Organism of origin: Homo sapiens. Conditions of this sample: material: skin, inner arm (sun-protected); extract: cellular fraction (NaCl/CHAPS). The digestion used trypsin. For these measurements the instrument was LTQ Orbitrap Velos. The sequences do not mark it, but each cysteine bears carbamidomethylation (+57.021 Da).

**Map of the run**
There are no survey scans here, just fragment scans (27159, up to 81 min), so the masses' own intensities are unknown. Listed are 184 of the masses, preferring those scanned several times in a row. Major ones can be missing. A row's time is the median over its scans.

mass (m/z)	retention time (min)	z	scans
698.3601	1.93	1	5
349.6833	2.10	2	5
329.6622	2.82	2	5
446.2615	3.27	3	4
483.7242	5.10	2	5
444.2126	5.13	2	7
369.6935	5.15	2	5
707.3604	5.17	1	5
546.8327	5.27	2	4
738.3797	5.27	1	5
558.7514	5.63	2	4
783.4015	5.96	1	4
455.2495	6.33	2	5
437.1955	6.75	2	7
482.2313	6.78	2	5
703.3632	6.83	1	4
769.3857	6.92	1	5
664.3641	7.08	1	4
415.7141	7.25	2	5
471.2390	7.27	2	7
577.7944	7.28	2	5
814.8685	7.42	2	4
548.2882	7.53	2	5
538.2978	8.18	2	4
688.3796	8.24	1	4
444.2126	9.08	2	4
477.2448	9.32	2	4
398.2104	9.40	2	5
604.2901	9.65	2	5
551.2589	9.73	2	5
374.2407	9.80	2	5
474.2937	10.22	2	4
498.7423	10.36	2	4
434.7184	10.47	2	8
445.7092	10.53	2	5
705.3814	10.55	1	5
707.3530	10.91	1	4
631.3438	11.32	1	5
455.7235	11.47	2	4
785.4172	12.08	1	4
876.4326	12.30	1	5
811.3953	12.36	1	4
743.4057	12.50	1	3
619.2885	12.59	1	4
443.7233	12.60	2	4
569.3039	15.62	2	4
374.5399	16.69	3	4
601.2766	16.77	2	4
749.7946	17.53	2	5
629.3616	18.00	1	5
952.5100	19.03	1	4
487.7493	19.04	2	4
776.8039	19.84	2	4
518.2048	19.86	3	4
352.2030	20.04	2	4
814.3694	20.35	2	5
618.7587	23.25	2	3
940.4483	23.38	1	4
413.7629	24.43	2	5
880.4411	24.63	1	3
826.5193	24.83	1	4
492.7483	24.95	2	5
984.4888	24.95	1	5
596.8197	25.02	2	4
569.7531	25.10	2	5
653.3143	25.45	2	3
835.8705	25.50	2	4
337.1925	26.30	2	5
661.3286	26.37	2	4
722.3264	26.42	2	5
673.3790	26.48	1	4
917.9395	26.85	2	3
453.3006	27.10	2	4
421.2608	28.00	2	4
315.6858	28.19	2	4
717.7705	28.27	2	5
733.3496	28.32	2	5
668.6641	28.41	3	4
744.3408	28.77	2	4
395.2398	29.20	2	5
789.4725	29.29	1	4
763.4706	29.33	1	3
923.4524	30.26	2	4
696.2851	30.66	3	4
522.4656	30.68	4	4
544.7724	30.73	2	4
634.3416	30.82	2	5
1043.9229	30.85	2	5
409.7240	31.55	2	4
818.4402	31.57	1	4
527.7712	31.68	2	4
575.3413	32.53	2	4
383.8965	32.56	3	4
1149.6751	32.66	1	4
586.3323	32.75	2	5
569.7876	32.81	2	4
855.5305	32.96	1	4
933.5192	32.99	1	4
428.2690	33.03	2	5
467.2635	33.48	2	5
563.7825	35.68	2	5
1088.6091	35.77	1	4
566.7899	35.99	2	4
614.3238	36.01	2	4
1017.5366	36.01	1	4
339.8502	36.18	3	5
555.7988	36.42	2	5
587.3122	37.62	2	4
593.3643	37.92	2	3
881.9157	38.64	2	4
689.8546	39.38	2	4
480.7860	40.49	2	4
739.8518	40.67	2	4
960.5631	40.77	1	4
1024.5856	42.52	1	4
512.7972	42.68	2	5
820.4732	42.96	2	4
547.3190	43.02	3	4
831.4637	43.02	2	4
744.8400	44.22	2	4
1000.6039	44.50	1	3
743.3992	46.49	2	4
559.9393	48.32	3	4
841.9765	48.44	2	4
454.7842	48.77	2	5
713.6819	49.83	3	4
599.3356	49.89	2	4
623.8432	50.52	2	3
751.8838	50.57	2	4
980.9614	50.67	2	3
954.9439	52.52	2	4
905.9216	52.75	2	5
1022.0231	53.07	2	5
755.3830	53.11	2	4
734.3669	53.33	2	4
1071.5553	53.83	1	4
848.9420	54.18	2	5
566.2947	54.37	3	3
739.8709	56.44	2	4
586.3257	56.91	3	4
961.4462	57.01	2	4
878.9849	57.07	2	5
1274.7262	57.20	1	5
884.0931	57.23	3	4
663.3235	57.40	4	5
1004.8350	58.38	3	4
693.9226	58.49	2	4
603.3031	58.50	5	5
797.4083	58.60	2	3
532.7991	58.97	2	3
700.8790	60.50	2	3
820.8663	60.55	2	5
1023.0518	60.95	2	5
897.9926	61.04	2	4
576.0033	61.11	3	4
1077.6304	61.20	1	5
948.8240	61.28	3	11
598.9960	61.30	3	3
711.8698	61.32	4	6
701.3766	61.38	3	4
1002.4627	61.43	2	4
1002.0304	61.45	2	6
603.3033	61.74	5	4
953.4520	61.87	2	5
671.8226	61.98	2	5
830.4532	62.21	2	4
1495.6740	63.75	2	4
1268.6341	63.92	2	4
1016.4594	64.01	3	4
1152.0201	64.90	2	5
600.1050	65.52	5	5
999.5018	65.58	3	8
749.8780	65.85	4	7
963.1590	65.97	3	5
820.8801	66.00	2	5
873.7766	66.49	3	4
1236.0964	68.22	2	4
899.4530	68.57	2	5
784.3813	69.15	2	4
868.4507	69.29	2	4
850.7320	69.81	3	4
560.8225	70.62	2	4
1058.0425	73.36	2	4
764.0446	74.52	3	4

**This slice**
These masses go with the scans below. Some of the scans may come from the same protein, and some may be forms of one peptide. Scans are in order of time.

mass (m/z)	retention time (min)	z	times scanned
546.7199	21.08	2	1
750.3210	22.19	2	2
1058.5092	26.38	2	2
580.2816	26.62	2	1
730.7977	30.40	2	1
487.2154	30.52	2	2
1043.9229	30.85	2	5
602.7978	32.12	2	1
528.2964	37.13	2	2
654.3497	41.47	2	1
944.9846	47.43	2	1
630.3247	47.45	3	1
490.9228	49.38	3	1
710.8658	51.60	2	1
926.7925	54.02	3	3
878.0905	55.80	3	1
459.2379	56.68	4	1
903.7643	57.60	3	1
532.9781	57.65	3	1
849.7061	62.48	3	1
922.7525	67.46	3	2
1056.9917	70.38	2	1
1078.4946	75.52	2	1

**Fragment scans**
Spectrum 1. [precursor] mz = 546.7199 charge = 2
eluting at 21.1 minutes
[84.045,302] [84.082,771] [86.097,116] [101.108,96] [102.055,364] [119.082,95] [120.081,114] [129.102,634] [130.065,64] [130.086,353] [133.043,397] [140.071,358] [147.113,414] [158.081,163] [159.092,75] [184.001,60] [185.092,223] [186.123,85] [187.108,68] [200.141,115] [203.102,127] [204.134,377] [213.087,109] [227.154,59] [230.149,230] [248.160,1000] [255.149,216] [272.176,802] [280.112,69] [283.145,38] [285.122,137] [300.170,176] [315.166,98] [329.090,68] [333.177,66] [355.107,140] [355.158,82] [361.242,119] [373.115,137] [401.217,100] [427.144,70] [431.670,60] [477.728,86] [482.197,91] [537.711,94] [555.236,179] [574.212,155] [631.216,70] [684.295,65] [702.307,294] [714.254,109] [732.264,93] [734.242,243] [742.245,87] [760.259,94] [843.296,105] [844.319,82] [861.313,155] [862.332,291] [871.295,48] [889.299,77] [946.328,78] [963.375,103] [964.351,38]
Top hit: ETCFAEEGK, carrying a sodium ion in place of a proton (+21.982 Da) at an undetermined site
Confidence: probable
Protein: Albumin (ALB, P02768)
What each peak is:
[84.045,302][Imm-E-H2O] [84.082,771][Imm-K-NH3] [86.097,116][n/a] [101.108,96][Imm-K] [102.055,364][a1] [119.082,95][n/a] [120.081,114][Imm-F] [129.102,634][y1-H2O] [130.065,64][n/a] [130.086,353][y1-NH3] [133.043,397][Imm-C(cam)] [140.071,358][n/a] [147.113,414][y1] [158.081,163][n/a] [159.092,75][n/a] [184.001,60][n/a] [185.092,223][n/a] [186.123,85][y2-H2O] [187.108,68][y2-NH3] [200.141,115][n/a] [203.102,127][a2] [204.134,377][y2] [213.087,109][b2-H2O] [227.154,59][n/a] [230.149,230][n/a] [248.160,1000][n/a] [255.149,216][n/a] [272.176,802][n/a] [280.112,69][n/a] [283.145,38][n/a] [285.122,137][n/a] [300.170,176][n/a] [315.166,98][y3-H2O] [329.090,68][n/a] [333.177,66][y3] [355.107,140][n/a] [355.158,82][n/a] [361.242,119][n/a] [373.115,137][b3-H2O] [401.217,100][n/a] [427.144,70][n/a] [431.670,60][y7^2] [477.728,86][n/a] [482.197,91][y8^2] [537.711,94][prec-H2O^2] [555.236,179][y5] [574.212,155][n/a] [631.216,70][n/a] [684.295,65][y6-H2O] [702.307,294][y6] [714.254,109][n/a] [732.264,93][a6] [734.242,243][n/a] [742.245,87][b6-H2O] [760.259,94][b6] [843.296,105][n/a] [844.319,82][y7-H2O] [861.313,155][n/a] [862.332,291][y7] [871.295,48][b7-H2O] [889.299,77][b7] [946.328,78][b8] [963.375,103][y8] [964.351,38][n/a]

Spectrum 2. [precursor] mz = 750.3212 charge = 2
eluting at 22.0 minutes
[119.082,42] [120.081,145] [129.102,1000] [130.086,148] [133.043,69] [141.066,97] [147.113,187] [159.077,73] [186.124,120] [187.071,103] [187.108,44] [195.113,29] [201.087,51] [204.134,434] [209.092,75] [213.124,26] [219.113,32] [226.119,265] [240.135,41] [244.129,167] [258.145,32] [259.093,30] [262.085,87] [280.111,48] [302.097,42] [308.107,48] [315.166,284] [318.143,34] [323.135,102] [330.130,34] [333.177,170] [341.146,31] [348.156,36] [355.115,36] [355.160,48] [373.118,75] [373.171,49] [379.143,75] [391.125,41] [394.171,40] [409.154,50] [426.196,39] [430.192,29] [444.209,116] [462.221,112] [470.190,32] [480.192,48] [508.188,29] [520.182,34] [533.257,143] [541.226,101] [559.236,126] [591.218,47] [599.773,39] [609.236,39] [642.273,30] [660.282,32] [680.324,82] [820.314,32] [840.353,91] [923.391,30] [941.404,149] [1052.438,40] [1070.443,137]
Against scan 1, this peptide measures about 407.20 Da heavier. Shared peaks include scan 1's y1, y2 and y3.
Top hit: ADDKETCFAEEGK
Confidence: confident
Protein: Albumin (ALB, P02768)
What each peak is:
[119.082,42][n/a] [120.081,145][Imm-F] [129.102,1000][y1-H2O] [130.086,148][y1-NH3] [133.043,69][Imm-C(cam)] [141.066,97][n/a] [147.113,187][y1] [159.077,73][a2] [186.124,120][y2-H2O] [187.071,103][b2] [187.108,44][y2-NH3] [195.113,29][n/a] [201.087,51][internal AE] [204.134,434][y2] [209.092,75][n/a] [213.124,26][n/a] [219.113,32][internal FA] [226.119,265][n/a] [240.135,41][internal KE-H2O] [244.129,167][internal DK] [258.145,32][internal KE] [259.093,30][internal EE] [262.085,87][internal TC] [280.111,48][internal CF-CO] [302.097,42][b3] [308.107,48][internal CF] [315.166,284][y3-H2O] [318.143,34][n/a] [323.135,102][n/a] [330.130,34][internal AEE] [333.177,170][y3] [341.146,31][n/a] [348.156,36][internal FAE] [355.115,36][n/a] [355.160,48][internal DKE-H2O] [373.118,75][n/a] [373.171,49][internal DKE] [379.143,75][internal CFA] [391.125,41][n/a] [394.171,40][n/a] [409.154,50][internal TCF] [426.196,39][n/a] [430.192,29][b4] [444.209,116][y4-H2O] [462.221,112][y4] [470.190,32][n/a] [480.192,48][internal TCFA] [508.188,29][internal CFAE] [520.182,34][n/a] [533.257,143][y5] [541.226,101][b5-H2O] [559.236,126][b5] [591.218,47][n/a] [599.773,39][y10^2] [609.236,39][n/a] [642.273,30][b6-H2O] [660.282,32][b6] [680.324,82][y6] [820.314,32][b7] [840.353,91][y7] [923.391,30][y8-H2O] [941.404,149][y8] [1052.438,40][y9-H2O] [1070.443,137][y9]

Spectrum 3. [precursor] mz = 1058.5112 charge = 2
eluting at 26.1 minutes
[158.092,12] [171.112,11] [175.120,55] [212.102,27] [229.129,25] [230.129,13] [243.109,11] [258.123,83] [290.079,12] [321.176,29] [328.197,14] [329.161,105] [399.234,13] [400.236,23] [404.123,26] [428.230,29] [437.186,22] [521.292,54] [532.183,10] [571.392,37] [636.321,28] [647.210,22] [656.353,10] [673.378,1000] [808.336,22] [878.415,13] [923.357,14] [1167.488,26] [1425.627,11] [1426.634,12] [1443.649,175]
Top hit: unknown

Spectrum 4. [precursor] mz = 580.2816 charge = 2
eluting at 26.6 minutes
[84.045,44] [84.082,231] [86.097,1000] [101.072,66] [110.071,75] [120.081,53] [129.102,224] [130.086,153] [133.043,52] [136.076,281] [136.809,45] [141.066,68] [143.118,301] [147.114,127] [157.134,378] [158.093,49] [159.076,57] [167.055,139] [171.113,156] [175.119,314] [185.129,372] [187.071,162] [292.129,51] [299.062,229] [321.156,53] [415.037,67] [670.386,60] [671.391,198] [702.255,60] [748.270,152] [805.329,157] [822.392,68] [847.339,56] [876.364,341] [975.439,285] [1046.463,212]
Top hit: unassigned

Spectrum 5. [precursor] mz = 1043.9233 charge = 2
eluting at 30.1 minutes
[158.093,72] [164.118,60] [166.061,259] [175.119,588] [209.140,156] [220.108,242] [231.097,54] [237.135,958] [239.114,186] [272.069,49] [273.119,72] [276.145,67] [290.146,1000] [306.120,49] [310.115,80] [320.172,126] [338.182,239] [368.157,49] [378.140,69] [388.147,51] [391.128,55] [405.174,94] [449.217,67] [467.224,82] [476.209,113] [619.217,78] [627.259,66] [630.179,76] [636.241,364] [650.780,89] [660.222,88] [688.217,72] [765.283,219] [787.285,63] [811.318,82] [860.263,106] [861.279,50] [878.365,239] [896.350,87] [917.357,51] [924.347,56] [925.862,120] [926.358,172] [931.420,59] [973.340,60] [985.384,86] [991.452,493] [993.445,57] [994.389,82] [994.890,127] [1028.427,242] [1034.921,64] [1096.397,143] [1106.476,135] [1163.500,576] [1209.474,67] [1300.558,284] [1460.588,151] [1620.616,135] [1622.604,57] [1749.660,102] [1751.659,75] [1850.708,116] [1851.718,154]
Top hit: VHTECCHGDLLECADDR
Confidence: confident
Protein: Albumin (ALB, P02768)
What each peak is:
[158.093,72][y1-NH3] [164.118,60][n/a] [166.061,259][n/a] [175.119,588][y1] [209.140,156][a2] [220.108,242][n/a] [231.097,54][internal TE] [237.135,958][b2] [239.114,186][internal HT] [272.069,49][n/a] [273.119,72][y2-NH3] [276.145,67][n/a] [290.146,1000][y2] [306.120,49][n/a] [310.115,80][internal HGD] [320.172,126][b3-H2O] [338.182,239][b3] [368.157,49][internal HTE] [378.140,69][n/a] [388.147,51][y3-NH3] [391.128,55][internal TEC] [405.174,94][y3] [449.217,67][b4-H2O] [467.224,82][b4] [476.209,113][y4] [619.217,78][y5-NH3] [627.259,66][b5] [630.179,76][n/a] [636.241,364][y5] [650.780,89][y11^2] [660.222,88][n/a] [688.217,72][n/a] [765.283,219][y6] [787.285,63][b6] [811.318,82][n/a] [860.263,106][n/a] [861.279,50][n/a] [878.365,239][y7] [896.350,87][a7] [917.357,51][n/a] [924.347,56][b7] [925.862,120][y15^2] [926.358,172][y15^2+i] [931.420,59][n/a] [973.340,60][n/a] [985.384,86][y16-H2O^2] [991.452,493][y8] [993.445,57][n/a] [994.389,82][y16^2] [994.890,127][y16^2+i] [1028.427,242][n/a] [1034.921,64][prec-H2O^2] [1096.397,143][b9] [1106.476,135][y9] [1163.500,576][y10] [1209.474,67][b10] [1300.558,284][y11] [1460.588,151][y12] [1620.616,135][y13] [1622.604,57][n/a] [1749.660,102][y14] [1751.659,75][n/a] [1850.708,116][y15] [1851.718,154][y15+i]

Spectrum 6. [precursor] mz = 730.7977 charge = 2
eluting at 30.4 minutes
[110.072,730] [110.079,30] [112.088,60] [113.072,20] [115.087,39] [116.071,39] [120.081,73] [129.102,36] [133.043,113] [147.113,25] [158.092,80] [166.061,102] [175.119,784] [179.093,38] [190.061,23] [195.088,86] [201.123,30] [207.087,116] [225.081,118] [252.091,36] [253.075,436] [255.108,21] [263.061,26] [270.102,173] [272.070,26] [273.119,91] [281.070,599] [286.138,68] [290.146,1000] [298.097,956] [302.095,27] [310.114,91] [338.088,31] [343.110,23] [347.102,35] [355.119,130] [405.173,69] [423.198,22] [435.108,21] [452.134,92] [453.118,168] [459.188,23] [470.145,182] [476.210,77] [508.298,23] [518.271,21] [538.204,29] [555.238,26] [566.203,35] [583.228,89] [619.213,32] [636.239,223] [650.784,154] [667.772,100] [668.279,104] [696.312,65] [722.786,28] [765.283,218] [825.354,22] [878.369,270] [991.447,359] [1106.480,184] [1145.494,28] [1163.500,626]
Compared with scan 5, the neutral mass is about 626.25 Da lighter. Recurring here: scan 5's y4, y5, y6, y7, y8, y9, y10 and y11^2. Shifted by that mass: scan 5's b7 to 298.097 (b2 here), b9 to 470.145 (b4 here), b10 to 583.228 (b5 here).
Top hit: CHGDLLECADDR
Confidence: confident
Protein: Albumin (ALB, P02768)
What each peak is:
[110.072,730][Imm-H] [110.079,30][n/a] [112.088,60][Imm-R-NH3] [113.072,20][n/a] [115.087,39][n/a] [116.071,39][n/a] [120.081,73][n/a] [129.102,36][n/a] [133.043,113][a1] [147.113,25][n/a] [158.092,80][y1-NH3] [166.061,102][n/a] [175.119,784][y1] [179.093,38][n/a] [190.061,23][n/a] [195.088,86][internal HG] [201.123,30][n/a] [207.087,116][n/a] [225.081,118][n/a] [252.091,36][n/a] [253.075,436][n/a] [255.108,21][n/a] [263.061,26][n/a] [270.102,173][a2] [272.070,26][n/a] [273.119,91][y2-NH3] [281.070,599][n/a] [286.138,68][internal GDL] [290.146,1000][y2] [298.097,956][b2] [302.095,27][n/a] [310.114,91][internal HGD] [338.088,31][n/a] [343.110,23][n/a] [347.102,35][internal CAD] [355.119,130][b3] [405.173,69][y3] [423.198,22][internal HGDL] [435.108,21][n/a] [452.134,92][b4-H2O] [453.118,168][n/a] [459.188,23][y4-NH3] [470.145,182][b4] [476.210,77][y4] [508.298,23][n/a] [518.271,21][n/a] [538.204,29][n/a] [555.238,26][a5] [566.203,35][n/a] [583.228,89][b5] [619.213,32][y5-NH3] [636.239,223][y5] [650.784,154][y11^2] [667.772,100][n/a] [668.279,104][n/a] [696.312,65][b6] [722.786,28][n/a] [765.283,218][y6] [825.354,22][b7] [878.369,270][y7] [991.447,359][y8] [1106.480,184][y9] [1145.494,28][y10-H2O] [1163.500,626][y10]

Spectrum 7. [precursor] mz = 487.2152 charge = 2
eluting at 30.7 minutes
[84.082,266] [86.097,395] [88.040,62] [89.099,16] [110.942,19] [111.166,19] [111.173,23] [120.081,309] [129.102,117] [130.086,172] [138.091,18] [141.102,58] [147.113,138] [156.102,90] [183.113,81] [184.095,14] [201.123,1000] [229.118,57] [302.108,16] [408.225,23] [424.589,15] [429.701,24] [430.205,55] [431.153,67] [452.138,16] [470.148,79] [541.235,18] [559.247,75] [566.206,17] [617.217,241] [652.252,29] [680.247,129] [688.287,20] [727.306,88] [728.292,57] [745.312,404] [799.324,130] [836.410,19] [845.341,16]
Top hit: DLGEENFK + a sodium ion in place of a proton (+21.982 Da) (site open)
Confidence: probable
Protein: Albumin (ALB, P02768)
What each peak is:
[84.082,266][Imm-K-NH3] [86.097,395][Imm-L/I] [88.040,62][a1] [89.099,16][n/a] [110.942,19][n/a] [111.166,19][n/a] [111.173,23][n/a] [120.081,309][Imm-F] [129.102,117][y1-H2O] [130.086,172][y1-NH3] [138.091,18][n/a] [141.102,58][n/a] [147.113,138][y1] [156.102,90][n/a] [183.113,81][n/a] [184.095,14][n/a] [201.123,1000][a2] [229.118,57][b2] [302.108,16][n/a] [408.225,23][y3] [424.589,15][n/a] [429.701,24][y7^2] [430.205,55][n/a] [431.153,67][n/a] [452.138,16][internal GEE[Cation:Na]N] [470.148,79][n/a] [541.235,18][y4-H2O] [559.247,75][y4] [566.206,17][b5] [617.217,241][n/a] [652.252,29][a6] [680.247,129][b6] [688.287,20][y5] [727.306,88][y6-H2O] [728.292,57][y6-NH3] [745.312,404][y6] [799.324,130][n/a] [836.410,19][n/a] [845.341,16][n/a]

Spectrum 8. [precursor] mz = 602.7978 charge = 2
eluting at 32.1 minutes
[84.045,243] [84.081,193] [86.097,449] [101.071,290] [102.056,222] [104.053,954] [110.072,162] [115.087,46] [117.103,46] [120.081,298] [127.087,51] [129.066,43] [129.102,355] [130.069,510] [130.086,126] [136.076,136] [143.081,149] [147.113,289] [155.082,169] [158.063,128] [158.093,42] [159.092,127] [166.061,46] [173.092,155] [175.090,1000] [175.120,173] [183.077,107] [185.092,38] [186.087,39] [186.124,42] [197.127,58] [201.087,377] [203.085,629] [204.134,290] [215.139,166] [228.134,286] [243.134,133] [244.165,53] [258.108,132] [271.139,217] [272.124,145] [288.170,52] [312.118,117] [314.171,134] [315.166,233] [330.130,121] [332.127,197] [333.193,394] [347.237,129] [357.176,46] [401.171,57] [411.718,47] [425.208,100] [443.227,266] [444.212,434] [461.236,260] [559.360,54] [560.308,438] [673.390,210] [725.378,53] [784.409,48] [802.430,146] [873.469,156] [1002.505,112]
Top hit: MAEAELVQEGK
Confidence: confident
Protein: Caspase-14 (CASP14, P31944)
What each peak is:
[84.045,243][Imm-E-H2O] [84.081,193][Imm-K-NH3] [86.097,449][Imm-L/I] [101.071,290][Imm-Q] [102.056,222][Imm-E] [104.053,954][Imm-M] [110.072,162][n/a] [115.087,46][n/a] [117.103,46][n/a] [120.081,298][n/a] [127.087,51][n/a] [129.066,43][n/a] [129.102,355][y1-H2O] [130.069,510][n/a] [130.086,126][y1-NH3] [136.076,136][n/a] [143.081,149][n/a] [147.113,289][y1] [155.082,169][n/a] [158.063,128][n/a] [158.093,42][n/a] [159.092,127][n/a] [166.061,46][n/a] [173.092,155][internal AE-CO] [175.090,1000][a2] [175.120,173][n/a] [183.077,107][internal AE-H2O] [185.092,38][n/a] [186.087,39][n/a] [186.124,42][y2-H2O] [197.127,58][n/a] [201.087,377][internal AE] [203.085,629][b2] [204.134,290][y2] [215.139,166][internal EL-CO] [228.134,286][internal VQ] [243.134,133][internal EL] [244.165,53][n/a] [258.108,132][internal QE] [271.139,217][n/a] [272.124,145][internal AEA] [288.170,52][n/a] [312.118,117][internal EAE-H2O] [314.171,134][internal AEL] [315.166,233][y3-H2O] [330.130,121][internal EAE] [332.127,197][b3] [333.193,394][n/a] [347.237,129][n/a] [357.176,46][internal VQE] [401.171,57][n/a] [411.718,47][n/a] [425.208,100][n/a] [443.227,266][y4-H2O] [444.212,434][y4-NH3] [461.236,260][y4] [559.360,54][n/a] [560.308,438][y5] [673.390,210][y6] [725.378,53][n/a] [784.409,48][n/a] [802.430,146][y7] [873.469,156][y8] [1002.505,112][y9]

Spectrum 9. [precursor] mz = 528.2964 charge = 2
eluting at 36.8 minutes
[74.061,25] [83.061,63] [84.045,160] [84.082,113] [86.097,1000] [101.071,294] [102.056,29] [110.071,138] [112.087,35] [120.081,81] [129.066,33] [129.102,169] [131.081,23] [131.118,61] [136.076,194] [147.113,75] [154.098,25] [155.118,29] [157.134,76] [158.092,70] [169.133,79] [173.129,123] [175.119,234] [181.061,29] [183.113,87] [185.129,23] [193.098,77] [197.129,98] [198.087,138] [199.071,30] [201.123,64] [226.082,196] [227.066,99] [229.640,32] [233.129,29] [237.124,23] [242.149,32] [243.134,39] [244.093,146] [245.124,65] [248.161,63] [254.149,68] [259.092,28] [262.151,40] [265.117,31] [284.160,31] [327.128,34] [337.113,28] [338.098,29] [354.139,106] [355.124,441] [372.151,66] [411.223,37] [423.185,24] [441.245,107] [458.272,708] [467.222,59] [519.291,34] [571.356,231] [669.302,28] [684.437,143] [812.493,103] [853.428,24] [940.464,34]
Top hit: QDQLLPVSR
Confidence: confident
Protein: Tryptase beta-2 (TPSB2, P20231) (or a close relative)
What each peak is:
[74.061,25][n/a] [83.061,63][n/a] [84.045,160][Imm-Q-NH3] [84.082,113][n/a] [86.097,1000][Imm-L/I] [101.071,294][a1] [102.056,29][n/a] [110.071,138][n/a] [112.087,35][Imm-R-NH3] [120.081,81][n/a] [129.066,33][n/a] [129.102,169][n/a] [131.081,23][n/a] [131.118,61][n/a] [136.076,194][n/a] [147.113,75][n/a] [154.098,25][n/a] [155.118,29][n/a] [157.134,76][n/a] [158.092,70][y1-NH3] [169.133,79][internal PV-CO] [173.129,123][n/a] [175.119,234][y1] [181.061,29][n/a] [183.113,87][n/a] [185.129,23][n/a] [193.098,77][n/a] [197.129,98][internal PV] [198.087,138][n/a] [199.071,30][n/a] [201.123,64][n/a] [226.082,196][b2-H2O] [227.066,99][b2-NH3] [229.640,32][y4^2] [233.129,29][n/a] [237.124,23][n/a] [242.149,32][internal QL] [243.134,39][n/a] [244.093,146][b2] [245.124,65][y2-NH3] [248.161,63][n/a] [254.149,68][n/a] [259.092,28][n/a] [262.151,40][y2] [265.117,31][n/a] [284.160,31][internal PVS] [327.128,34][n/a] [337.113,28][n/a] [338.098,29][n/a] [354.139,106][b3-H2O] [355.124,441][b3-NH3] [372.151,66][b3] [411.223,37][n/a] [423.185,24][n/a] [441.245,107][y4-NH3] [458.272,708][y4] [467.222,59][b4-H2O] [519.291,34][prec-H2O^2] [571.356,231][y5] [669.302,28][n/a] [684.437,143][y6] [812.493,103][y7] [853.428,24][n/a] [940.464,34][n/a]

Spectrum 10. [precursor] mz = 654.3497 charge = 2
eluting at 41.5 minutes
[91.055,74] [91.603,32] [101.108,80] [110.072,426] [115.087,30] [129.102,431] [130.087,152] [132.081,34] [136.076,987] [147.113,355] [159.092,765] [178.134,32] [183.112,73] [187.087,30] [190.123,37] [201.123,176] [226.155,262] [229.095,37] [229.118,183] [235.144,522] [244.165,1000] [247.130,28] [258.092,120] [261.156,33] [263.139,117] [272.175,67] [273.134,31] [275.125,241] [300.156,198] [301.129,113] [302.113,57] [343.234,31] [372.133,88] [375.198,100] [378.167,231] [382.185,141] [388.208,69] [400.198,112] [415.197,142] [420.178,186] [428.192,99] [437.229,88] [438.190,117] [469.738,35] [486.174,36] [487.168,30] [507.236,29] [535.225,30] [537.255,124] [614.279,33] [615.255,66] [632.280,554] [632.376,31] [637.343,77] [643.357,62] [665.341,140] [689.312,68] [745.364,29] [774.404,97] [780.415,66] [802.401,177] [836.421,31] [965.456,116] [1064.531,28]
Top hit: LDWIHHYVPK
Confidence: confident
Protein: Tryptase beta-2 (TPSB2, P20231) (or a close relative)
What each peak is:
[91.055,74][n/a] [91.603,32][n/a] [101.108,80][Imm-K] [110.072,426][Imm-H] [115.087,30][n/a] [129.102,431][y1-H2O] [130.087,152][y1-NH3] [132.081,34][n/a] [136.076,987][Imm-Y] [147.113,355][y1] [159.092,765][Imm-W] [178.134,32][n/a] [183.112,73][n/a] [187.087,30][n/a] [190.123,37][n/a] [201.123,176][a2] [226.155,262][y2-H2O] [229.095,37][n/a] [229.118,183][b2] [235.144,522][internal YV-CO] [244.165,1000][y2] [247.130,28][internal HH-CO] [258.092,120][n/a] [261.156,33][n/a] [263.139,117][internal YV] [272.175,67][n/a] [273.134,31][internal HY-CO] [275.125,241][internal HH] [300.156,198][n/a] [301.129,113][internal HY] [302.113,57][internal DW] [343.234,31][y3] [372.133,88][n/a] [375.198,100][n/a] [378.167,231][n/a] [382.185,141][n/a] [388.208,69][internal IHH] [400.198,112][internal HYV] [415.197,142][b3] [420.178,186][n/a] [428.192,99][n/a] [437.229,88][internal WIH] [438.190,117][internal HHY] [469.738,35][n/a] [486.174,36][n/a] [487.168,30][n/a] [507.236,29][n/a] [535.225,30][n/a] [537.255,124][internal HHYV] [614.279,33][n/a] [615.255,66][n/a] [632.280,554][n/a] [632.376,31][n/a] [637.343,77][a5] [643.357,62][y5] [665.341,140][b5] [689.312,68][n/a] [745.364,29][n/a] [774.404,97][a6] [780.415,66][y6] [802.401,177][b6] [836.421,31][n/a] [965.456,116][b7] [1064.531,28][b8]

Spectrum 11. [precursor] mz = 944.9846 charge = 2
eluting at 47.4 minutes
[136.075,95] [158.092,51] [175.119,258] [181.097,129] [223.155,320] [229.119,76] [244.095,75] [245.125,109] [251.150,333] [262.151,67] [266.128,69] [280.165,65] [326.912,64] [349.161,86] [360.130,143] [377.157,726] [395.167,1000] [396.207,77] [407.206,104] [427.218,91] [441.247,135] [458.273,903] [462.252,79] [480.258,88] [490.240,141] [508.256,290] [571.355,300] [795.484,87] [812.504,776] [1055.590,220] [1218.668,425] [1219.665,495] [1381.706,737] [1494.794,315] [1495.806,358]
Against scan 9, this peptide measures about 833.38 Da heavier. The peaks in common include scan 9's y1, y2, y4, y5 and y7.
Top hit: EQHLYYQDQLLPVSR
Confidence: confident
Protein: Tryptase beta-2 (TPSB2, P20231) (or a close relative)
What each peak is:
[136.075,95][Imm-Y] [158.092,51][y1-NH3] [175.119,258][y1] [181.097,129][n/a] [223.155,320][internal HL-CO] [229.119,76][n/a] [244.095,75][internal QD] [245.125,109][y2-NH3] [251.150,333][internal HL] [262.151,67][y2] [266.128,69][n/a] [280.165,65][n/a] [326.912,64][n/a] [349.161,86][n/a] [360.130,143][n/a] [377.157,726][b3-H2O] [395.167,1000][b3] [396.207,77][n/a] [407.206,104][n/a] [427.218,91][n/a] [441.247,135][y4-NH3] [458.273,903][y4] [462.252,79][n/a] [480.258,88][a4] [490.240,141][b4-H2O] [508.256,290][b4] [571.355,300][y5] [795.484,87][y7-NH3] [812.504,776][y7] [1055.590,220][y9] [1218.668,425][y10] [1219.665,495][y10+i] [1381.706,737][y11] [1494.794,315][y12] [1495.806,358][y12+i]

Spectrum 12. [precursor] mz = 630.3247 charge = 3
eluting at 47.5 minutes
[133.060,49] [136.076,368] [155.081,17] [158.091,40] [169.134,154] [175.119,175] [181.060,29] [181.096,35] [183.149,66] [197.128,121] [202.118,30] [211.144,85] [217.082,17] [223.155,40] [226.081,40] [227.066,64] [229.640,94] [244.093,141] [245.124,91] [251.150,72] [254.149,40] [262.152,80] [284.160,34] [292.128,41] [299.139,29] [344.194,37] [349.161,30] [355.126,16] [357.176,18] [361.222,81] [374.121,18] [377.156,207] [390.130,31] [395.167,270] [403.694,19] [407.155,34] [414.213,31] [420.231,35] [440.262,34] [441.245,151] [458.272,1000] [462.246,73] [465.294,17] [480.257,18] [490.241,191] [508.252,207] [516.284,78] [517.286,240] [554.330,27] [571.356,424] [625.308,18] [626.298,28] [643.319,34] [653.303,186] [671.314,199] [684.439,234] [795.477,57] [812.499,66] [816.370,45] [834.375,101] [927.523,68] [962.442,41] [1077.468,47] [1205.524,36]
The same neutral mass as scan 11, at another charge and at about the same time. The peaks in common include that scan's b3, b4, y1, y2, y4, y5 and y7.
Top hit: EQHLYYQDQLLPVSR
Confidence: confident
Protein: Tryptase beta-2 (TPSB2, P20231) (or a close relative)
What each peak is:
[133.060,49][n/a] [136.076,368][Imm-Y] [155.081,17][n/a] [158.091,40][y1-NH3] [169.134,154][internal PV-CO] [175.119,175][y1] [181.060,29][n/a] [181.096,35][n/a] [183.149,66][internal LP-CO] [197.128,121][internal PV] [202.118,30][n/a] [211.144,85][internal LP] [217.082,17][n/a] [223.155,40][internal HL-CO] [226.081,40][n/a] [227.066,64][n/a] [229.640,94][y4^2] [244.093,141][internal QD] [245.124,91][y2-NH3] [251.150,72][internal HL] [254.149,40][n/a] [262.152,80][y2] [284.160,34][internal PVS] [292.128,41][internal YQ] [299.139,29][n/a] [344.194,37][y3-NH3] [349.161,30][n/a] [355.126,16][n/a] [357.176,18][internal DQL] [361.222,81][y3] [374.121,18][n/a] [377.156,207][b3-H2O] [390.130,31][n/a] [395.167,270][b3] [403.694,19][n/a] [407.155,34][internal YQD] [414.213,31][internal HLY] [420.231,35][n/a] [440.262,34][y4-H2O] [441.245,151][y4-NH3] [458.272,1000][y4] [462.246,73][n/a] [465.294,17][n/a] [480.257,18][a4] [490.241,191][b4-H2O] [508.252,207][b4] [516.284,78][n/a] [517.286,240][n/a] [554.330,27][y5-NH3] [571.356,424][y5] [625.308,18][n/a] [626.298,28][n/a] [643.319,34][a5] [653.303,186][b5-H2O] [671.314,199][b5] [684.439,234][y6] [795.477,57][y7-NH3] [812.499,66][y7] [816.370,45][b6-H2O] [834.375,101][b6] [927.523,68][y8] [962.442,41][b7] [1077.468,47][b8] [1205.524,36][b9]

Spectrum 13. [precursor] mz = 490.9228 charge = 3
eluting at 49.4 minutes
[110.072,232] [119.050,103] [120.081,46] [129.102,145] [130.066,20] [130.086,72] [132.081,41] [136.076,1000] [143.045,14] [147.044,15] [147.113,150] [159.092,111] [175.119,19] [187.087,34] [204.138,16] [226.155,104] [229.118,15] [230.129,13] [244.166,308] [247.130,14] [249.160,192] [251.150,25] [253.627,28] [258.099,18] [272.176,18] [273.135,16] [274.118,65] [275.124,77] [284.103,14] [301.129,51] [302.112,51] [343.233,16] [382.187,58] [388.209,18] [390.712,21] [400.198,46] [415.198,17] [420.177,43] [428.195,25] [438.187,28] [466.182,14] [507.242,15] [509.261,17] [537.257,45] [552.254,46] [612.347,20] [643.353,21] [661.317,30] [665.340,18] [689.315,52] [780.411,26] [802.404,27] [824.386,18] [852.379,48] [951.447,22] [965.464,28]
Compared with scan 10, this peptide measures about 163.06 Da heavier. Shared peaks include that scan's y1, y2, y3, y5 and y6. Shifted by that mass: that scan's b6 to 965.464 (b7 here).
Top hit: YLDWIHHYVPK
Confidence: confident
Protein: Tryptase beta-2 (TPSB2, P20231) (or a close relative)
What each peak is:
[110.072,232][Imm-H] [119.050,103][n/a] [120.081,46][n/a] [129.102,145][y1-H2O] [130.066,20][n/a] [130.086,72][y1-NH3] [132.081,41][n/a] [136.076,1000][Imm-Y] [143.045,14][n/a] [147.044,15][n/a] [147.113,150][y1] [159.092,111][Imm-W] [175.119,19][n/a] [187.087,34][n/a] [204.138,16][n/a] [226.155,104][y2-H2O] [229.118,15][internal LD] [230.129,13][n/a] [244.166,308][y2] [247.130,14][internal HH-CO] [249.160,192][a2] [251.150,25][internal IH] [253.627,28][n/a] [258.099,18][n/a] [272.176,18][n/a] [273.135,16][internal HY-CO] [274.118,65][internal DW-CO] [275.124,77][internal HH] [284.103,14][n/a] [301.129,51][internal HY] [302.112,51][internal DW] [343.233,16][y3] [382.187,58][n/a] [388.209,18][internal IHH] [390.712,21][y6^2] [400.198,46][internal HYV] [415.198,17][internal LDW] [420.177,43][n/a] [428.195,25][n/a] [438.187,28][internal HHY] [466.182,14][n/a] [507.242,15][n/a] [509.261,17][n/a] [537.257,45][internal HHYV] [552.254,46][internal DWIH] [612.347,20][n/a] [643.353,21][y5] [661.317,30][n/a] [665.340,18][n/a] [689.315,52][n/a] [780.411,26][y6] [802.404,27][n/a] [824.386,18][n/a] [852.379,48][n/a] [951.447,22][n/a] [965.464,28][b7]

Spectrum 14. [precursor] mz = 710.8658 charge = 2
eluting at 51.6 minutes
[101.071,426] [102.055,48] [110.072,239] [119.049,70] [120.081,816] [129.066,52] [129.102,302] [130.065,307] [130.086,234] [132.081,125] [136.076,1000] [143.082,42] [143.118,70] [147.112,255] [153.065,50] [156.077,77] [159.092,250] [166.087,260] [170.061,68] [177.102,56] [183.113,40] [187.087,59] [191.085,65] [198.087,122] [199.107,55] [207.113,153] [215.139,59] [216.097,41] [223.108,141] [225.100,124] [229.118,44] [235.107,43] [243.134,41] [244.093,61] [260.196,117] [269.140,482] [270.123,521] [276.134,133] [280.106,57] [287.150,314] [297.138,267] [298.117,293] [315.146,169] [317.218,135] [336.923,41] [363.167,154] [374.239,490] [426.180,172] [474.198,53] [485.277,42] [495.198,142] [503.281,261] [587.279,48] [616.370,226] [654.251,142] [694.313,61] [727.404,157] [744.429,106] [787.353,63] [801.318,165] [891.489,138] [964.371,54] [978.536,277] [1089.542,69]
Top hit: QWQSFQLEGGLK
Confidence: confident
Protein: Alpha-2-macroglobulin (A2M, P01023)
What each peak is:
[101.071,426][a1] [102.055,48][Imm-E] [110.072,239][n/a] [119.049,70][n/a] [120.081,816][Imm-F] [129.066,52][n/a] [129.102,302][y1-H2O] [130.065,307][n/a] [130.086,234][y1-NH3] [132.081,125][n/a] [136.076,1000][n/a] [143.082,42][n/a] [143.118,70][n/a] [147.112,255][y1] [153.065,50][n/a] [156.077,77][n/a] [159.092,250][Imm-W] [166.087,260][n/a] [170.061,68][n/a] [177.102,56][n/a] [183.113,40][n/a] [187.087,59][n/a] [191.085,65][n/a] [198.087,122][internal QS-H2O] [199.107,55][n/a] [207.113,153][internal SF-CO] [215.139,59][internal LE-CO] [216.097,41][internal QS] [223.108,141][n/a] [225.100,124][n/a] [229.118,44][n/a] [235.107,43][internal SF] [243.134,41][internal LE] [244.093,61][internal EGG] [260.196,117][y2] [269.140,482][n/a] [270.123,521][n/a] [276.134,133][internal FQ] [280.106,57][n/a] [287.150,314][a2] [297.138,267][b2-H2O] [298.117,293][b2-NH3] [315.146,169][b2] [317.218,135][y3] [336.923,41][n/a] [363.167,154][internal QSF] [374.239,490][y4] [426.180,172][b3-NH3] [474.198,53][n/a] [485.277,42][y5-H2O] [495.198,142][n/a] [503.281,261][y5] [587.279,48][n/a] [616.370,226][y6] [654.251,142][n/a] [694.313,61][n/a] [727.404,157][y7-NH3] [744.429,106][y7] [787.353,63][b6-H2O] [801.318,165][n/a] [891.489,138][y8] [964.371,54][n/a] [978.536,277][y9] [1089.542,69][y10-NH3]

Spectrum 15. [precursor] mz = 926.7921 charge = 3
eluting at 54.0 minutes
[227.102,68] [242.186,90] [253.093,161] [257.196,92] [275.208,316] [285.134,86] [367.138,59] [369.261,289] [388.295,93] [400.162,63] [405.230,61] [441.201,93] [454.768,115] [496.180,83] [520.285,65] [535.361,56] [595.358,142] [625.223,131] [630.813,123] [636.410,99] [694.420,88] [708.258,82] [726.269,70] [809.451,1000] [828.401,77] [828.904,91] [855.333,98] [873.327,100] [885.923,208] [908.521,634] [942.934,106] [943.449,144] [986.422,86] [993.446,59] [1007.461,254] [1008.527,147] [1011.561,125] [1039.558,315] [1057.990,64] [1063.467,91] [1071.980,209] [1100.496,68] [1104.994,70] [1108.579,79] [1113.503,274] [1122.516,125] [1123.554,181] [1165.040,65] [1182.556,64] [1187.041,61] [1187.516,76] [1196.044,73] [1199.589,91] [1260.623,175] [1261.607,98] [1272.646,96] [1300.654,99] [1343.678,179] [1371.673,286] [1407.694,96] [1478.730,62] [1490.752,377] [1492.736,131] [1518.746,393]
Top hit: LVRPEVDVMCTAFHDNEETFLKK
Confidence: confident
Protein: Albumin (ALB, P02768)
What each peak is:
[227.102,68][internal PE] [242.186,90][internal LK] [253.093,161][internal HD] [257.196,92][y2-H2O] [275.208,316][y2] [285.134,86][internal FH] [367.138,59][internal HDN] [369.261,289][b3] [388.295,93][y3] [400.162,63][internal FHD] [405.230,61][b7^2] [441.201,93][internal PEVD] [454.768,115][b8^2] [496.180,83][internal HDNE] [520.285,65][b9^2] [535.361,56][y4] [595.358,142][b5] [625.223,131][n/a] [630.813,123][y10^2] [636.410,99][y5] [694.420,88][b6] [708.258,82][n/a] [726.269,70][n/a] [809.451,1000][b7] [828.401,77][b14^2] [828.904,91][b14^2+i] [855.333,98][n/a] [873.327,100][n/a] [885.923,208][b15^2] [908.521,634][b8] [942.934,106][b16^2] [943.449,144][n/a] [986.422,86][n/a] [993.446,59][n/a] [1007.461,254][b17^2] [1008.527,147][y8] [1011.561,125][a9] [1039.558,315][b9] [1057.990,64][n/a] [1063.467,91][b18-NH3^2] [1071.980,209][b18^2] [1100.496,68][n/a] [1104.994,70][n/a] [1108.579,79][n/a] [1113.503,274][b19-H2O^2] [1122.516,125][b19^2] [1123.554,181][y9] [1165.040,65][n/a] [1182.556,64][b10-NH3] [1187.041,61][b20-H2O^2] [1187.516,76][b20-NH3^2] [1196.044,73][b20^2] [1199.589,91][b10] [1260.623,175][y10] [1261.607,98][n/a] [1272.646,96][a11] [1300.654,99][b11] [1343.678,179][a12] [1371.673,286][b12] [1407.694,96][y11] [1478.730,62][y12] [1490.752,377][a13] [1492.736,131][n/a] [1518.746,393][b13]

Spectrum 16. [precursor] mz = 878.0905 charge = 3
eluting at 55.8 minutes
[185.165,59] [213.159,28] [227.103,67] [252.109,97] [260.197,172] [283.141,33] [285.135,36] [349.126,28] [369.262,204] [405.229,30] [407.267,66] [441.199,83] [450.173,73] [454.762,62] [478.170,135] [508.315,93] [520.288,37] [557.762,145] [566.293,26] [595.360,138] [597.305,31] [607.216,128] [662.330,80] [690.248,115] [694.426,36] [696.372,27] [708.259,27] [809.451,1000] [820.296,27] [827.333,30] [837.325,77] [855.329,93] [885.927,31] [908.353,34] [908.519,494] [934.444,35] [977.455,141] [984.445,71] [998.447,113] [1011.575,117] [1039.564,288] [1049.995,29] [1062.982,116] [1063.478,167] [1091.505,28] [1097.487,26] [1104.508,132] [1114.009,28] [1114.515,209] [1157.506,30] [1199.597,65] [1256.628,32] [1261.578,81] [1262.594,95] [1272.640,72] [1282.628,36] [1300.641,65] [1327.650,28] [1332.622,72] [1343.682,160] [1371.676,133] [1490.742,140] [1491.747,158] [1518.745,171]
Against scan 15, the neutral mass is about 146.10 Da lighter. Recurring here: scan 15's b8, b8^2, b9, b9^2, b10, b11, b12 and b13. Shifted by that mass, divided by the ion's charge: that scan's y9 to 977.455 (y8 here), y10 to 1114.515 (y9 here), y10^2 to 557.762 (y9^2 here), y11 to 1261.578 (y10 here), y12 to 1332.622 (y11 here).
Top hit: LVRPEVDVMCTAFHD[Dehydrated]NEETFLK
Confidence: possible
Alternatives: LVRPEVDVMCTAFHDNE[Dehydrated]ETFLK - unlikely; LVRPEVDVMCTAFHDNEE[Dehydrated]TFLK - unlikely
Protein: Albumin (ALB, P02768)
What each peak is (top candidate):
[185.165,59][a2] [213.159,28][b2] [227.103,67][internal PE] [252.109,97][n/a] [260.197,172][y2] [283.141,33][n/a] [285.135,36][internal FH] [349.126,28][internal HD[Dehydrated]N] [369.262,204][b3] [405.229,30][b7^2] [407.267,66][y3] [441.199,83][internal PEVD] [450.173,73][n/a] [454.762,62][b8^2] [478.170,135][internal HD[Dehydrated]NE] [508.315,93][y4] [520.288,37][b9^2] [557.762,145][y9^2] [566.293,26][n/a] [595.360,138][b5] [597.305,31][n/a] [607.216,128][n/a] [662.330,80][n/a] [690.248,115][n/a] [694.426,36][b6] [696.372,27][n/a] [708.259,27][n/a] [809.451,1000][b7] [820.296,27][n/a] [827.333,30][n/a] [837.325,77][n/a] [855.329,93][n/a] [885.927,31][n/a] [908.353,34][n/a] [908.519,494][b8] [934.444,35][n/a] [977.455,141][y8] [984.445,71][n/a] [998.447,113][b17^2] [1011.575,117][n/a] [1039.564,288][b9] [1049.995,29][n/a] [1062.982,116][b18^2] [1063.478,167][b18^2+i] [1091.505,28][n/a] [1097.487,26][y9-NH3] [1104.508,132][b19-H2O^2] [1114.009,28][n/a] [1114.515,209][y9] [1157.506,30][n/a] [1199.597,65][b10] [1256.628,32][n/a] [1261.578,81][y10] [1262.594,95][n/a] [1272.640,72][a11] [1282.628,36][b11-H2O] [1300.641,65][b11] [1327.650,28][n/a] [1332.622,72][y11] [1343.682,160][a12] [1371.676,133][b12] [1490.742,140][a13] [1491.747,158][a13+i] [1518.745,171][b13]

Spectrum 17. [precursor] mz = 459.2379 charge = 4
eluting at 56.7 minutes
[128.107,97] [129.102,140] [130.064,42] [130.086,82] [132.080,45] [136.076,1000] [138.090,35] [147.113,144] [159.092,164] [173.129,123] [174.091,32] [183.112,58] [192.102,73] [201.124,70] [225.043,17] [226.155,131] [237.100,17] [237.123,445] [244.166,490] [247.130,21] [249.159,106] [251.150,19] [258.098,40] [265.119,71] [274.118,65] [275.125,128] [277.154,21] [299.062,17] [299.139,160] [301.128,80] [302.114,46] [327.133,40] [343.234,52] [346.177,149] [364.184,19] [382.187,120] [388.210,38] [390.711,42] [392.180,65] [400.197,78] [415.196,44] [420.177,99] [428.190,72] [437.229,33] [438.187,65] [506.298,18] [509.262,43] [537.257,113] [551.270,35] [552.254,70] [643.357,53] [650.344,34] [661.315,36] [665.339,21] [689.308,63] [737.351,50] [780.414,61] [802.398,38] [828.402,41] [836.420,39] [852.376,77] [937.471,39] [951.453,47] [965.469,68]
Against scan 13, this peptide measures about 363.18 Da heavier. Shared peaks include that scan's y1, y2, y3, y5, y6 and y6^2.
Top hit: VTYYLDWIHHYVPK
Confidence: confident
Protein: Tryptase beta-2 (TPSB2, P20231) (or a close relative)
What each peak is:
[128.107,97][n/a] [129.102,140][y1-H2O] [130.064,42][n/a] [130.086,82][y1-NH3] [132.080,45][n/a] [136.076,1000][Imm-Y] [138.090,35][n/a] [147.113,144][y1] [159.092,164][Imm-W] [173.129,123][a2] [174.091,32][n/a] [183.112,58][b2-H2O] [192.102,73][n/a] [201.124,70][b2] [225.043,17][n/a] [226.155,131][y2-H2O] [237.100,17][n/a] [237.123,445][internal TY-CO] [244.166,490][y2] [247.130,21][internal HH-CO] [249.159,106][internal YL-CO] [251.150,19][internal IH] [258.098,40][n/a] [265.119,71][internal TY] [274.118,65][internal DW-CO] [275.125,128][internal HH] [277.154,21][internal YL] [299.062,17][n/a] [299.139,160][internal YY-CO] [301.128,80][internal HY] [302.114,46][internal DW] [327.133,40][internal YY] [343.234,52][y3] [346.177,149][b3-H2O] [364.184,19][b3] [382.187,120][n/a] [388.210,38][internal IHH] [390.711,42][y6^2] [392.180,65][internal YLD] [400.197,78][internal HYV] [415.196,44][internal LDW] [420.177,99][n/a] [428.190,72][n/a] [437.229,33][internal WIH] [438.187,65][internal HHY] [506.298,18][y4] [509.262,43][n/a] [537.257,113][internal HHYV] [551.270,35][internal IHHY] [552.254,70][internal DWIH] [643.357,53][y5] [650.344,34][n/a] [661.315,36][n/a] [665.339,21][n/a] [689.308,63][n/a] [737.351,50][b6-H2O] [780.414,61][y6] [802.398,38][n/a] [828.402,41][n/a] [836.420,39][n/a] [852.376,77][n/a] [937.471,39][n/a] [951.453,47][n/a] [965.469,68][n/a]

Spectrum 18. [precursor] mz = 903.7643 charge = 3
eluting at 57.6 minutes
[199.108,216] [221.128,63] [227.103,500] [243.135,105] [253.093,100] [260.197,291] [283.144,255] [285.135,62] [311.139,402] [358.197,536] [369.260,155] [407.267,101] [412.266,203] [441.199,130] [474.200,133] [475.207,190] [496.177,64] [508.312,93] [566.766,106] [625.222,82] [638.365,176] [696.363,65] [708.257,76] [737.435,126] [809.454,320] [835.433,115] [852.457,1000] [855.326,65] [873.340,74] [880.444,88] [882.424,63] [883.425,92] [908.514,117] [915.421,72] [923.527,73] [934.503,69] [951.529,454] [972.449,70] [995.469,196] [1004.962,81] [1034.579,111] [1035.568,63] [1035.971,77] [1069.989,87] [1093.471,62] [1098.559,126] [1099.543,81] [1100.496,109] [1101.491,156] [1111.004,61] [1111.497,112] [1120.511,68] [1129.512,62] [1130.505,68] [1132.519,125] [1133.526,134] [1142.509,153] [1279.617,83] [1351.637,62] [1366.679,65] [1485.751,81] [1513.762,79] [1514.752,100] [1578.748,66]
Top hit: [Carbamyl]-LVRPEVDVM[Oxidation]CTAFHDNEETFLK
Confidence: probable
Protein: Albumin (ALB, P02768)
What each peak is:
[199.108,216][n/a] [221.128,63][n/a] [227.103,500][n/a] [243.135,105][n/a] [253.093,100][n/a] [260.197,291][y2] [283.144,255][n/a] [285.135,62][n/a] [311.139,402][n/a] [358.197,536][n/a] [369.260,155][n/a] [407.267,101][y3] [412.266,203][b3] [441.199,130][internal PEVD] [474.200,133][n/a] [475.207,190][n/a] [496.177,64][internal HDNE] [508.312,93][y4] [566.766,106][y9^2] [625.222,82][n/a] [638.365,176][b5] [696.363,65][n/a] [708.257,76][n/a] [737.435,126][b6] [809.454,320][n/a] [835.433,115][b7-NH3] [852.457,1000][b7] [855.326,65][n/a] [873.340,74][n/a] [880.444,88][y7] [882.424,63][prec-CH4SO^3] [883.425,92][n/a] [908.514,117][n/a] [915.421,72][b15^2] [923.527,73][a8] [934.503,69][b8-NH3] [951.529,454][b8] [972.449,70][b16^2] [995.469,196][y8] [1004.962,81][n/a] [1034.579,111][n/a] [1035.568,63][n/a] [1035.971,77][n/a] [1069.989,87][n/a] [1093.471,62][n/a] [1098.559,126][b9] [1099.543,81][n/a] [1100.496,109][n/a] [1101.491,156][b18^2] [1111.004,61][n/a] [1111.497,112][n/a] [1120.511,68][n/a] [1129.512,62][n/a] [1130.505,68][n/a] [1132.519,125][y9] [1133.526,134][y9+i] [1142.509,153][n/a] [1279.617,83][y10] [1351.637,62][n/a] [1366.679,65][b12-CH4SO] [1485.751,81][n/a] [1513.762,79][n/a] [1514.752,100][n/a] [1578.748,66][n/a]

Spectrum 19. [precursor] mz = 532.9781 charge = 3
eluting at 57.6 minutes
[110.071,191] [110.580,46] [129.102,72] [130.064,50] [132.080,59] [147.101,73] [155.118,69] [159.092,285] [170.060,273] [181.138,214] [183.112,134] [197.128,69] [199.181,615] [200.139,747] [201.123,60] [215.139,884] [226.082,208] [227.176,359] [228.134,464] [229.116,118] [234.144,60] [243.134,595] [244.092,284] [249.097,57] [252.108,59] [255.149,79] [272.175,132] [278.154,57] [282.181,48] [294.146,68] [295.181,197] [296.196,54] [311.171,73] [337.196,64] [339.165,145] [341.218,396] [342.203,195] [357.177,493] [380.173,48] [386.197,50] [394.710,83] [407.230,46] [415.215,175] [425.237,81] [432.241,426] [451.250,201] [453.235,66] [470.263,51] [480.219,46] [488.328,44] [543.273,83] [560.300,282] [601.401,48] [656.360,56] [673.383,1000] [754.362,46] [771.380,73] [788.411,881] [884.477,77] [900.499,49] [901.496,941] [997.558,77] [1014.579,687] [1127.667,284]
Top hit: LENLLLLDLQHNR[Label:13C(6)]
Confidence: confident
Protein: Prolargin (PRELP, P51888)
What each peak is:
[110.071,191][Imm-H] [110.580,46][n/a] [129.102,72][n/a] [130.064,50][n/a] [132.080,59][n/a] [147.101,73][n/a] [155.118,69][n/a] [159.092,285][n/a] [170.060,273][n/a] [181.138,214][y1] [183.112,134][n/a] [197.128,69][n/a] [199.181,615][internal LL-CO] [200.139,747][internal NL-CO] [201.123,60][internal LD-CO] [215.139,884][a2] [226.082,208][internal EN-H2O] [227.176,359][internal LL] [228.134,464][internal NL] [229.116,118][internal LD] [234.144,60][n/a] [243.134,595][b2] [244.092,284][internal EN] [249.097,57][n/a] [252.108,59][internal HN] [255.149,79][n/a] [272.175,132][n/a] [278.154,57][y2-NH3] [282.181,48][n/a] [294.146,68][n/a] [295.181,197][y2] [296.196,54][n/a] [311.171,73][n/a] [337.196,64][y5^2] [339.165,145][b3-H2O] [341.218,396][internal NLL] [342.203,195][internal LLD] [357.177,493][b3] [380.173,48][n/a] [386.197,50][y6-NH3^2] [394.710,83][y6^2] [407.230,46][n/a] [415.215,175][y3-NH3] [425.237,81][n/a] [432.241,426][y3] [451.250,201][y7^2] [453.235,66][b4-NH3] [470.263,51][b4] [480.219,46][n/a] [488.328,44][n/a] [543.273,83][y4-NH3] [560.300,282][y4] [601.401,48][n/a] [656.360,56][y5-NH3] [673.383,1000][y5] [754.362,46][n/a] [771.380,73][y6-NH3] [788.411,881][y6] [884.477,77][y7-NH3] [900.499,49][n/a] [901.496,941][y7] [997.558,77][y8-NH3] [1014.579,687][y8] [1127.667,284][y9]

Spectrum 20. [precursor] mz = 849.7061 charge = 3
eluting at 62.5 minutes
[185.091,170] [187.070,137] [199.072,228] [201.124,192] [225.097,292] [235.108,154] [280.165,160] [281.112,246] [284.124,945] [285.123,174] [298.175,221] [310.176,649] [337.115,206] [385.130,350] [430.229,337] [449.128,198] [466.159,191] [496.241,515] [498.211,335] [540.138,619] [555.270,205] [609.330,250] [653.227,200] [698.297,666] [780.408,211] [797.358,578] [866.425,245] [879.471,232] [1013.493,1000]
Top hit: SHCIAEVENDEM[Oxidation]PADLPSLAADF
Confidence: possible
Alternatives: SHCIAEVENDEMP[Oxidation]ADLPSLAADF - unlikely; SHCIAEVENDEMPADLP[Oxidation]SLAADF - unlikely
Protein: Albumin (ALB, P02768)
What each peak is (top candidate):
[185.091,170][n/a] [187.070,137][n/a] [199.072,228][n/a] [201.124,192][n/a] [225.097,292][b2] [235.108,154][n/a] [280.165,160][internal LPS-H2O] [281.112,246][y2] [284.124,945][internal PAD] [285.123,174][n/a] [298.175,221][internal LPS] [310.176,649][n/a] [337.115,206][n/a] [385.130,350][b3] [430.229,337][n/a] [449.128,198][n/a] [466.159,191][n/a] [496.241,515][n/a] [498.211,335][b4] [540.138,619][n/a] [555.270,205][n/a] [609.330,250][n/a] [653.227,200][n/a] [698.297,666][n/a] [780.408,211][n/a] [797.358,578][b7] [866.425,245][n/a] [879.471,232][n/a] [1013.493,1000][n/a]

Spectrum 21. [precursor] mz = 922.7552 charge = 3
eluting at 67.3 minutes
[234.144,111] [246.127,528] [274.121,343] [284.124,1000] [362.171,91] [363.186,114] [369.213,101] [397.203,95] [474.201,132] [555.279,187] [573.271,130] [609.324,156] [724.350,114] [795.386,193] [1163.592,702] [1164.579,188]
Top hit: CIAEVENDEM[Oxidation]PADLPSLAADFVESK
Confidence: likely
Alternatives: CIAEVENDEMP[Oxidation]ADLPSLAADFVESK - unlikely
Protein: Albumin (ALB, P02768)
What each peak is (top candidate):
[234.144,111][y2] [246.127,528][a2] [274.121,343][b2] [284.124,1000][internal PAD] [362.171,91][internal DFV] [363.186,114][y3] [369.213,101][internal PSLA] [397.203,95][n/a] [474.201,132][b4] [555.279,187][internal PSLAAD] [573.271,130][b5] [609.324,156][y5] [724.350,114][y6] [795.386,193][y7] [1163.592,702][y11] [1164.579,188][n/a]

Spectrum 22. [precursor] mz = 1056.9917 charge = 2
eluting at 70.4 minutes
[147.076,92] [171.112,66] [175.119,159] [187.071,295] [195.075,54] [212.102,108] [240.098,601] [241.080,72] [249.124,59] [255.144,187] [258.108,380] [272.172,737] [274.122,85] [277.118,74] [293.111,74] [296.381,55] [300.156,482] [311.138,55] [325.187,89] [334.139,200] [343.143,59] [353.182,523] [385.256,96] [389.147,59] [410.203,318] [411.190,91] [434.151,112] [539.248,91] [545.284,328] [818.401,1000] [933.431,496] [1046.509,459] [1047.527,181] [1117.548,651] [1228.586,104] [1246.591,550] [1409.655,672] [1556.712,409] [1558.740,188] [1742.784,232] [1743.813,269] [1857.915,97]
Top hit: EQLGEFYEALDCLCIPR
Confidence: confident
Protein: Alpha-1-acid glycoprotein 2 (ORM2, P19652)
What each peak is:
[147.076,92][n/a] [171.112,66][internal LG] [175.119,159][y1] [187.071,295][internal GE] [195.075,54][n/a] [212.102,108][n/a] [240.098,601][b2-H2O] [241.080,72][b2-NH3] [249.124,59][internal EF-CO] [255.144,187][y2-NH3] [258.108,380][b2] [272.172,737][y2] [274.122,85][internal CL] [277.118,74][internal EF] [293.111,74][internal YE] [296.381,55][n/a] [300.156,482][internal LGE] [311.138,55][internal FY] [325.187,89][n/a] [334.139,200][internal GEF] [343.143,59][n/a] [353.182,523][b3-H2O] [385.256,96][y3] [389.147,59][internal LDC] [410.203,318][b4-H2O] [411.190,91][b4-NH3] [434.151,112][internal CLC] [539.248,91][b5-H2O] [545.284,328][y4] [818.401,1000][y6] [933.431,496][y7] [1046.509,459][y8] [1047.527,181][n/a] [1117.548,651][y9] [1228.586,104][y10-H2O] [1246.591,550][y10] [1409.655,672][y11] [1556.712,409][y12] [1558.740,188][n/a] [1742.784,232][y14] [1743.813,269][n/a] [1857.915,97][n/a]

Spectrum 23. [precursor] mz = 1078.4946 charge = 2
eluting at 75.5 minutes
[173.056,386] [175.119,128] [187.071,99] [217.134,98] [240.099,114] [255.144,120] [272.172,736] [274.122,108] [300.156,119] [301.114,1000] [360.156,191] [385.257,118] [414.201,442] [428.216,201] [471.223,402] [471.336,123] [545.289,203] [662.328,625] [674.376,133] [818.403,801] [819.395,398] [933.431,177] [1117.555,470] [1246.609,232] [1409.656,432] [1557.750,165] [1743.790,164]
Against scan 22, the neutral mass is about 43.01 Da heavier. Recurring here: scan 22's y2, y3, y4, y6, y7, y9, y10 and y11. Moved by the same mass: that scan's b2 to 301.114.
Top hit: [Carbamyl]-EQLGEFYEALDCLCIPR
Confidence: probable
Protein: Alpha-1-acid glycoprotein 2 (ORM2, P19652)
What each peak is:
[173.056,386][b1] [175.119,128][y1] [187.071,99][internal GE] [217.134,98][n/a] [240.099,114][n/a] [255.144,120][y2-NH3] [272.172,736][y2] [274.122,108][internal CL] [300.156,119][internal LGE] [301.114,1000][b2] [360.156,191][n/a] [385.257,118][y3] [414.201,442][b3] [428.216,201][internal QLGE] [471.223,402][b4] [471.336,123][n/a] [545.289,203][y4] [662.328,625][n/a] [674.376,133][n/a] [818.403,801][y6] [819.395,398][n/a] [933.431,177][y7] [1117.555,470][y9] [1246.609,232][y10] [1409.656,432][y11] [1557.750,165][n/a] [1743.790,164][n/a]

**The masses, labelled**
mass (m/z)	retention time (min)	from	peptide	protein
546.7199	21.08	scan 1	ETCFAEEGK and a sodium ion in place of a proton (+21.982 Da), position not fixed by the fragments	ALB
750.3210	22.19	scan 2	ADDKETCFAEEGK	ALB
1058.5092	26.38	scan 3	unknown	-
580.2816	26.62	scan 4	unknown	-
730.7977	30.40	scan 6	CHGDLLECADDR	ALB
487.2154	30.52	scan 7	DLGEENFK and a sodium ion in place of a proton (+21.982 Da), position not fixed by the fragments	ALB
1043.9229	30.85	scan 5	VHTECCHGDLLECADDR	ALB
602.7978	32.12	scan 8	MAEAELVQEGK	CASP14
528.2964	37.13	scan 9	QDQLLPVSR	TPSB2 (or a close relative)
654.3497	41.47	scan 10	LDWIHHYVPK	TPSB2 (or a close relative)
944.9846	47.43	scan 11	EQHLYYQDQLLPVSR	TPSB2 (or a close relative)
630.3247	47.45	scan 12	EQHLYYQDQLLPVSR	TPSB2 (or a close relative)
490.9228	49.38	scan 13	YLDWIHHYVPK	TPSB2 (or a close relative)
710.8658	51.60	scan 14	QWQSFQLEGGLK	A2M
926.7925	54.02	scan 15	LVRPEVDVMCTAFHDNEETFLKK	ALB
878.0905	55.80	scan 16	LVRPEVDVMCTAFHD[Dehydrated]NEETFLK (site uncertain)	ALB
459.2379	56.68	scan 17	VTYYLDWIHHYVPK	TPSB2 (or a close relative)
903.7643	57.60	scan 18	[Carbamyl]-LVRPEVDVM[Oxidation]CTAFHDNEETFLK	ALB
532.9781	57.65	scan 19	LENLLLLDLQHNR[Label:13C(6)]	PRELP
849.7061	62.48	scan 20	SHCIAEVENDEM[Oxidation]PADLPSLAADF (site uncertain)	ALB
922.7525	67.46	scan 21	CIAEVENDEM[Oxidation]PADLPSLAADFVESK (site uncertain)	ALB
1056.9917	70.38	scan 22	EQLGEFYEALDCLCIPR	ORM2
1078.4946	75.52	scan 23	[Carbamyl]-EQLGEFYEALDCLCIPR	ORM2

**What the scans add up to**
- Scans 1, 2, 5, 6, 7, 15, 16, 18, 20 and 21: 9 peptides of Albumin (ALB, P02768). These scans cover residues 37-44, 139-161, 265-281, 311-337 and 585-597 of its 609 residues.
- Scans 9, 10, 11, 12, 13 and 17: 5 peptides of Tryptase beta-2 (TPSB2, P20231). These scans cover residues 92-106 and 260-273 of its 275 residues. Each could also come from a close relative.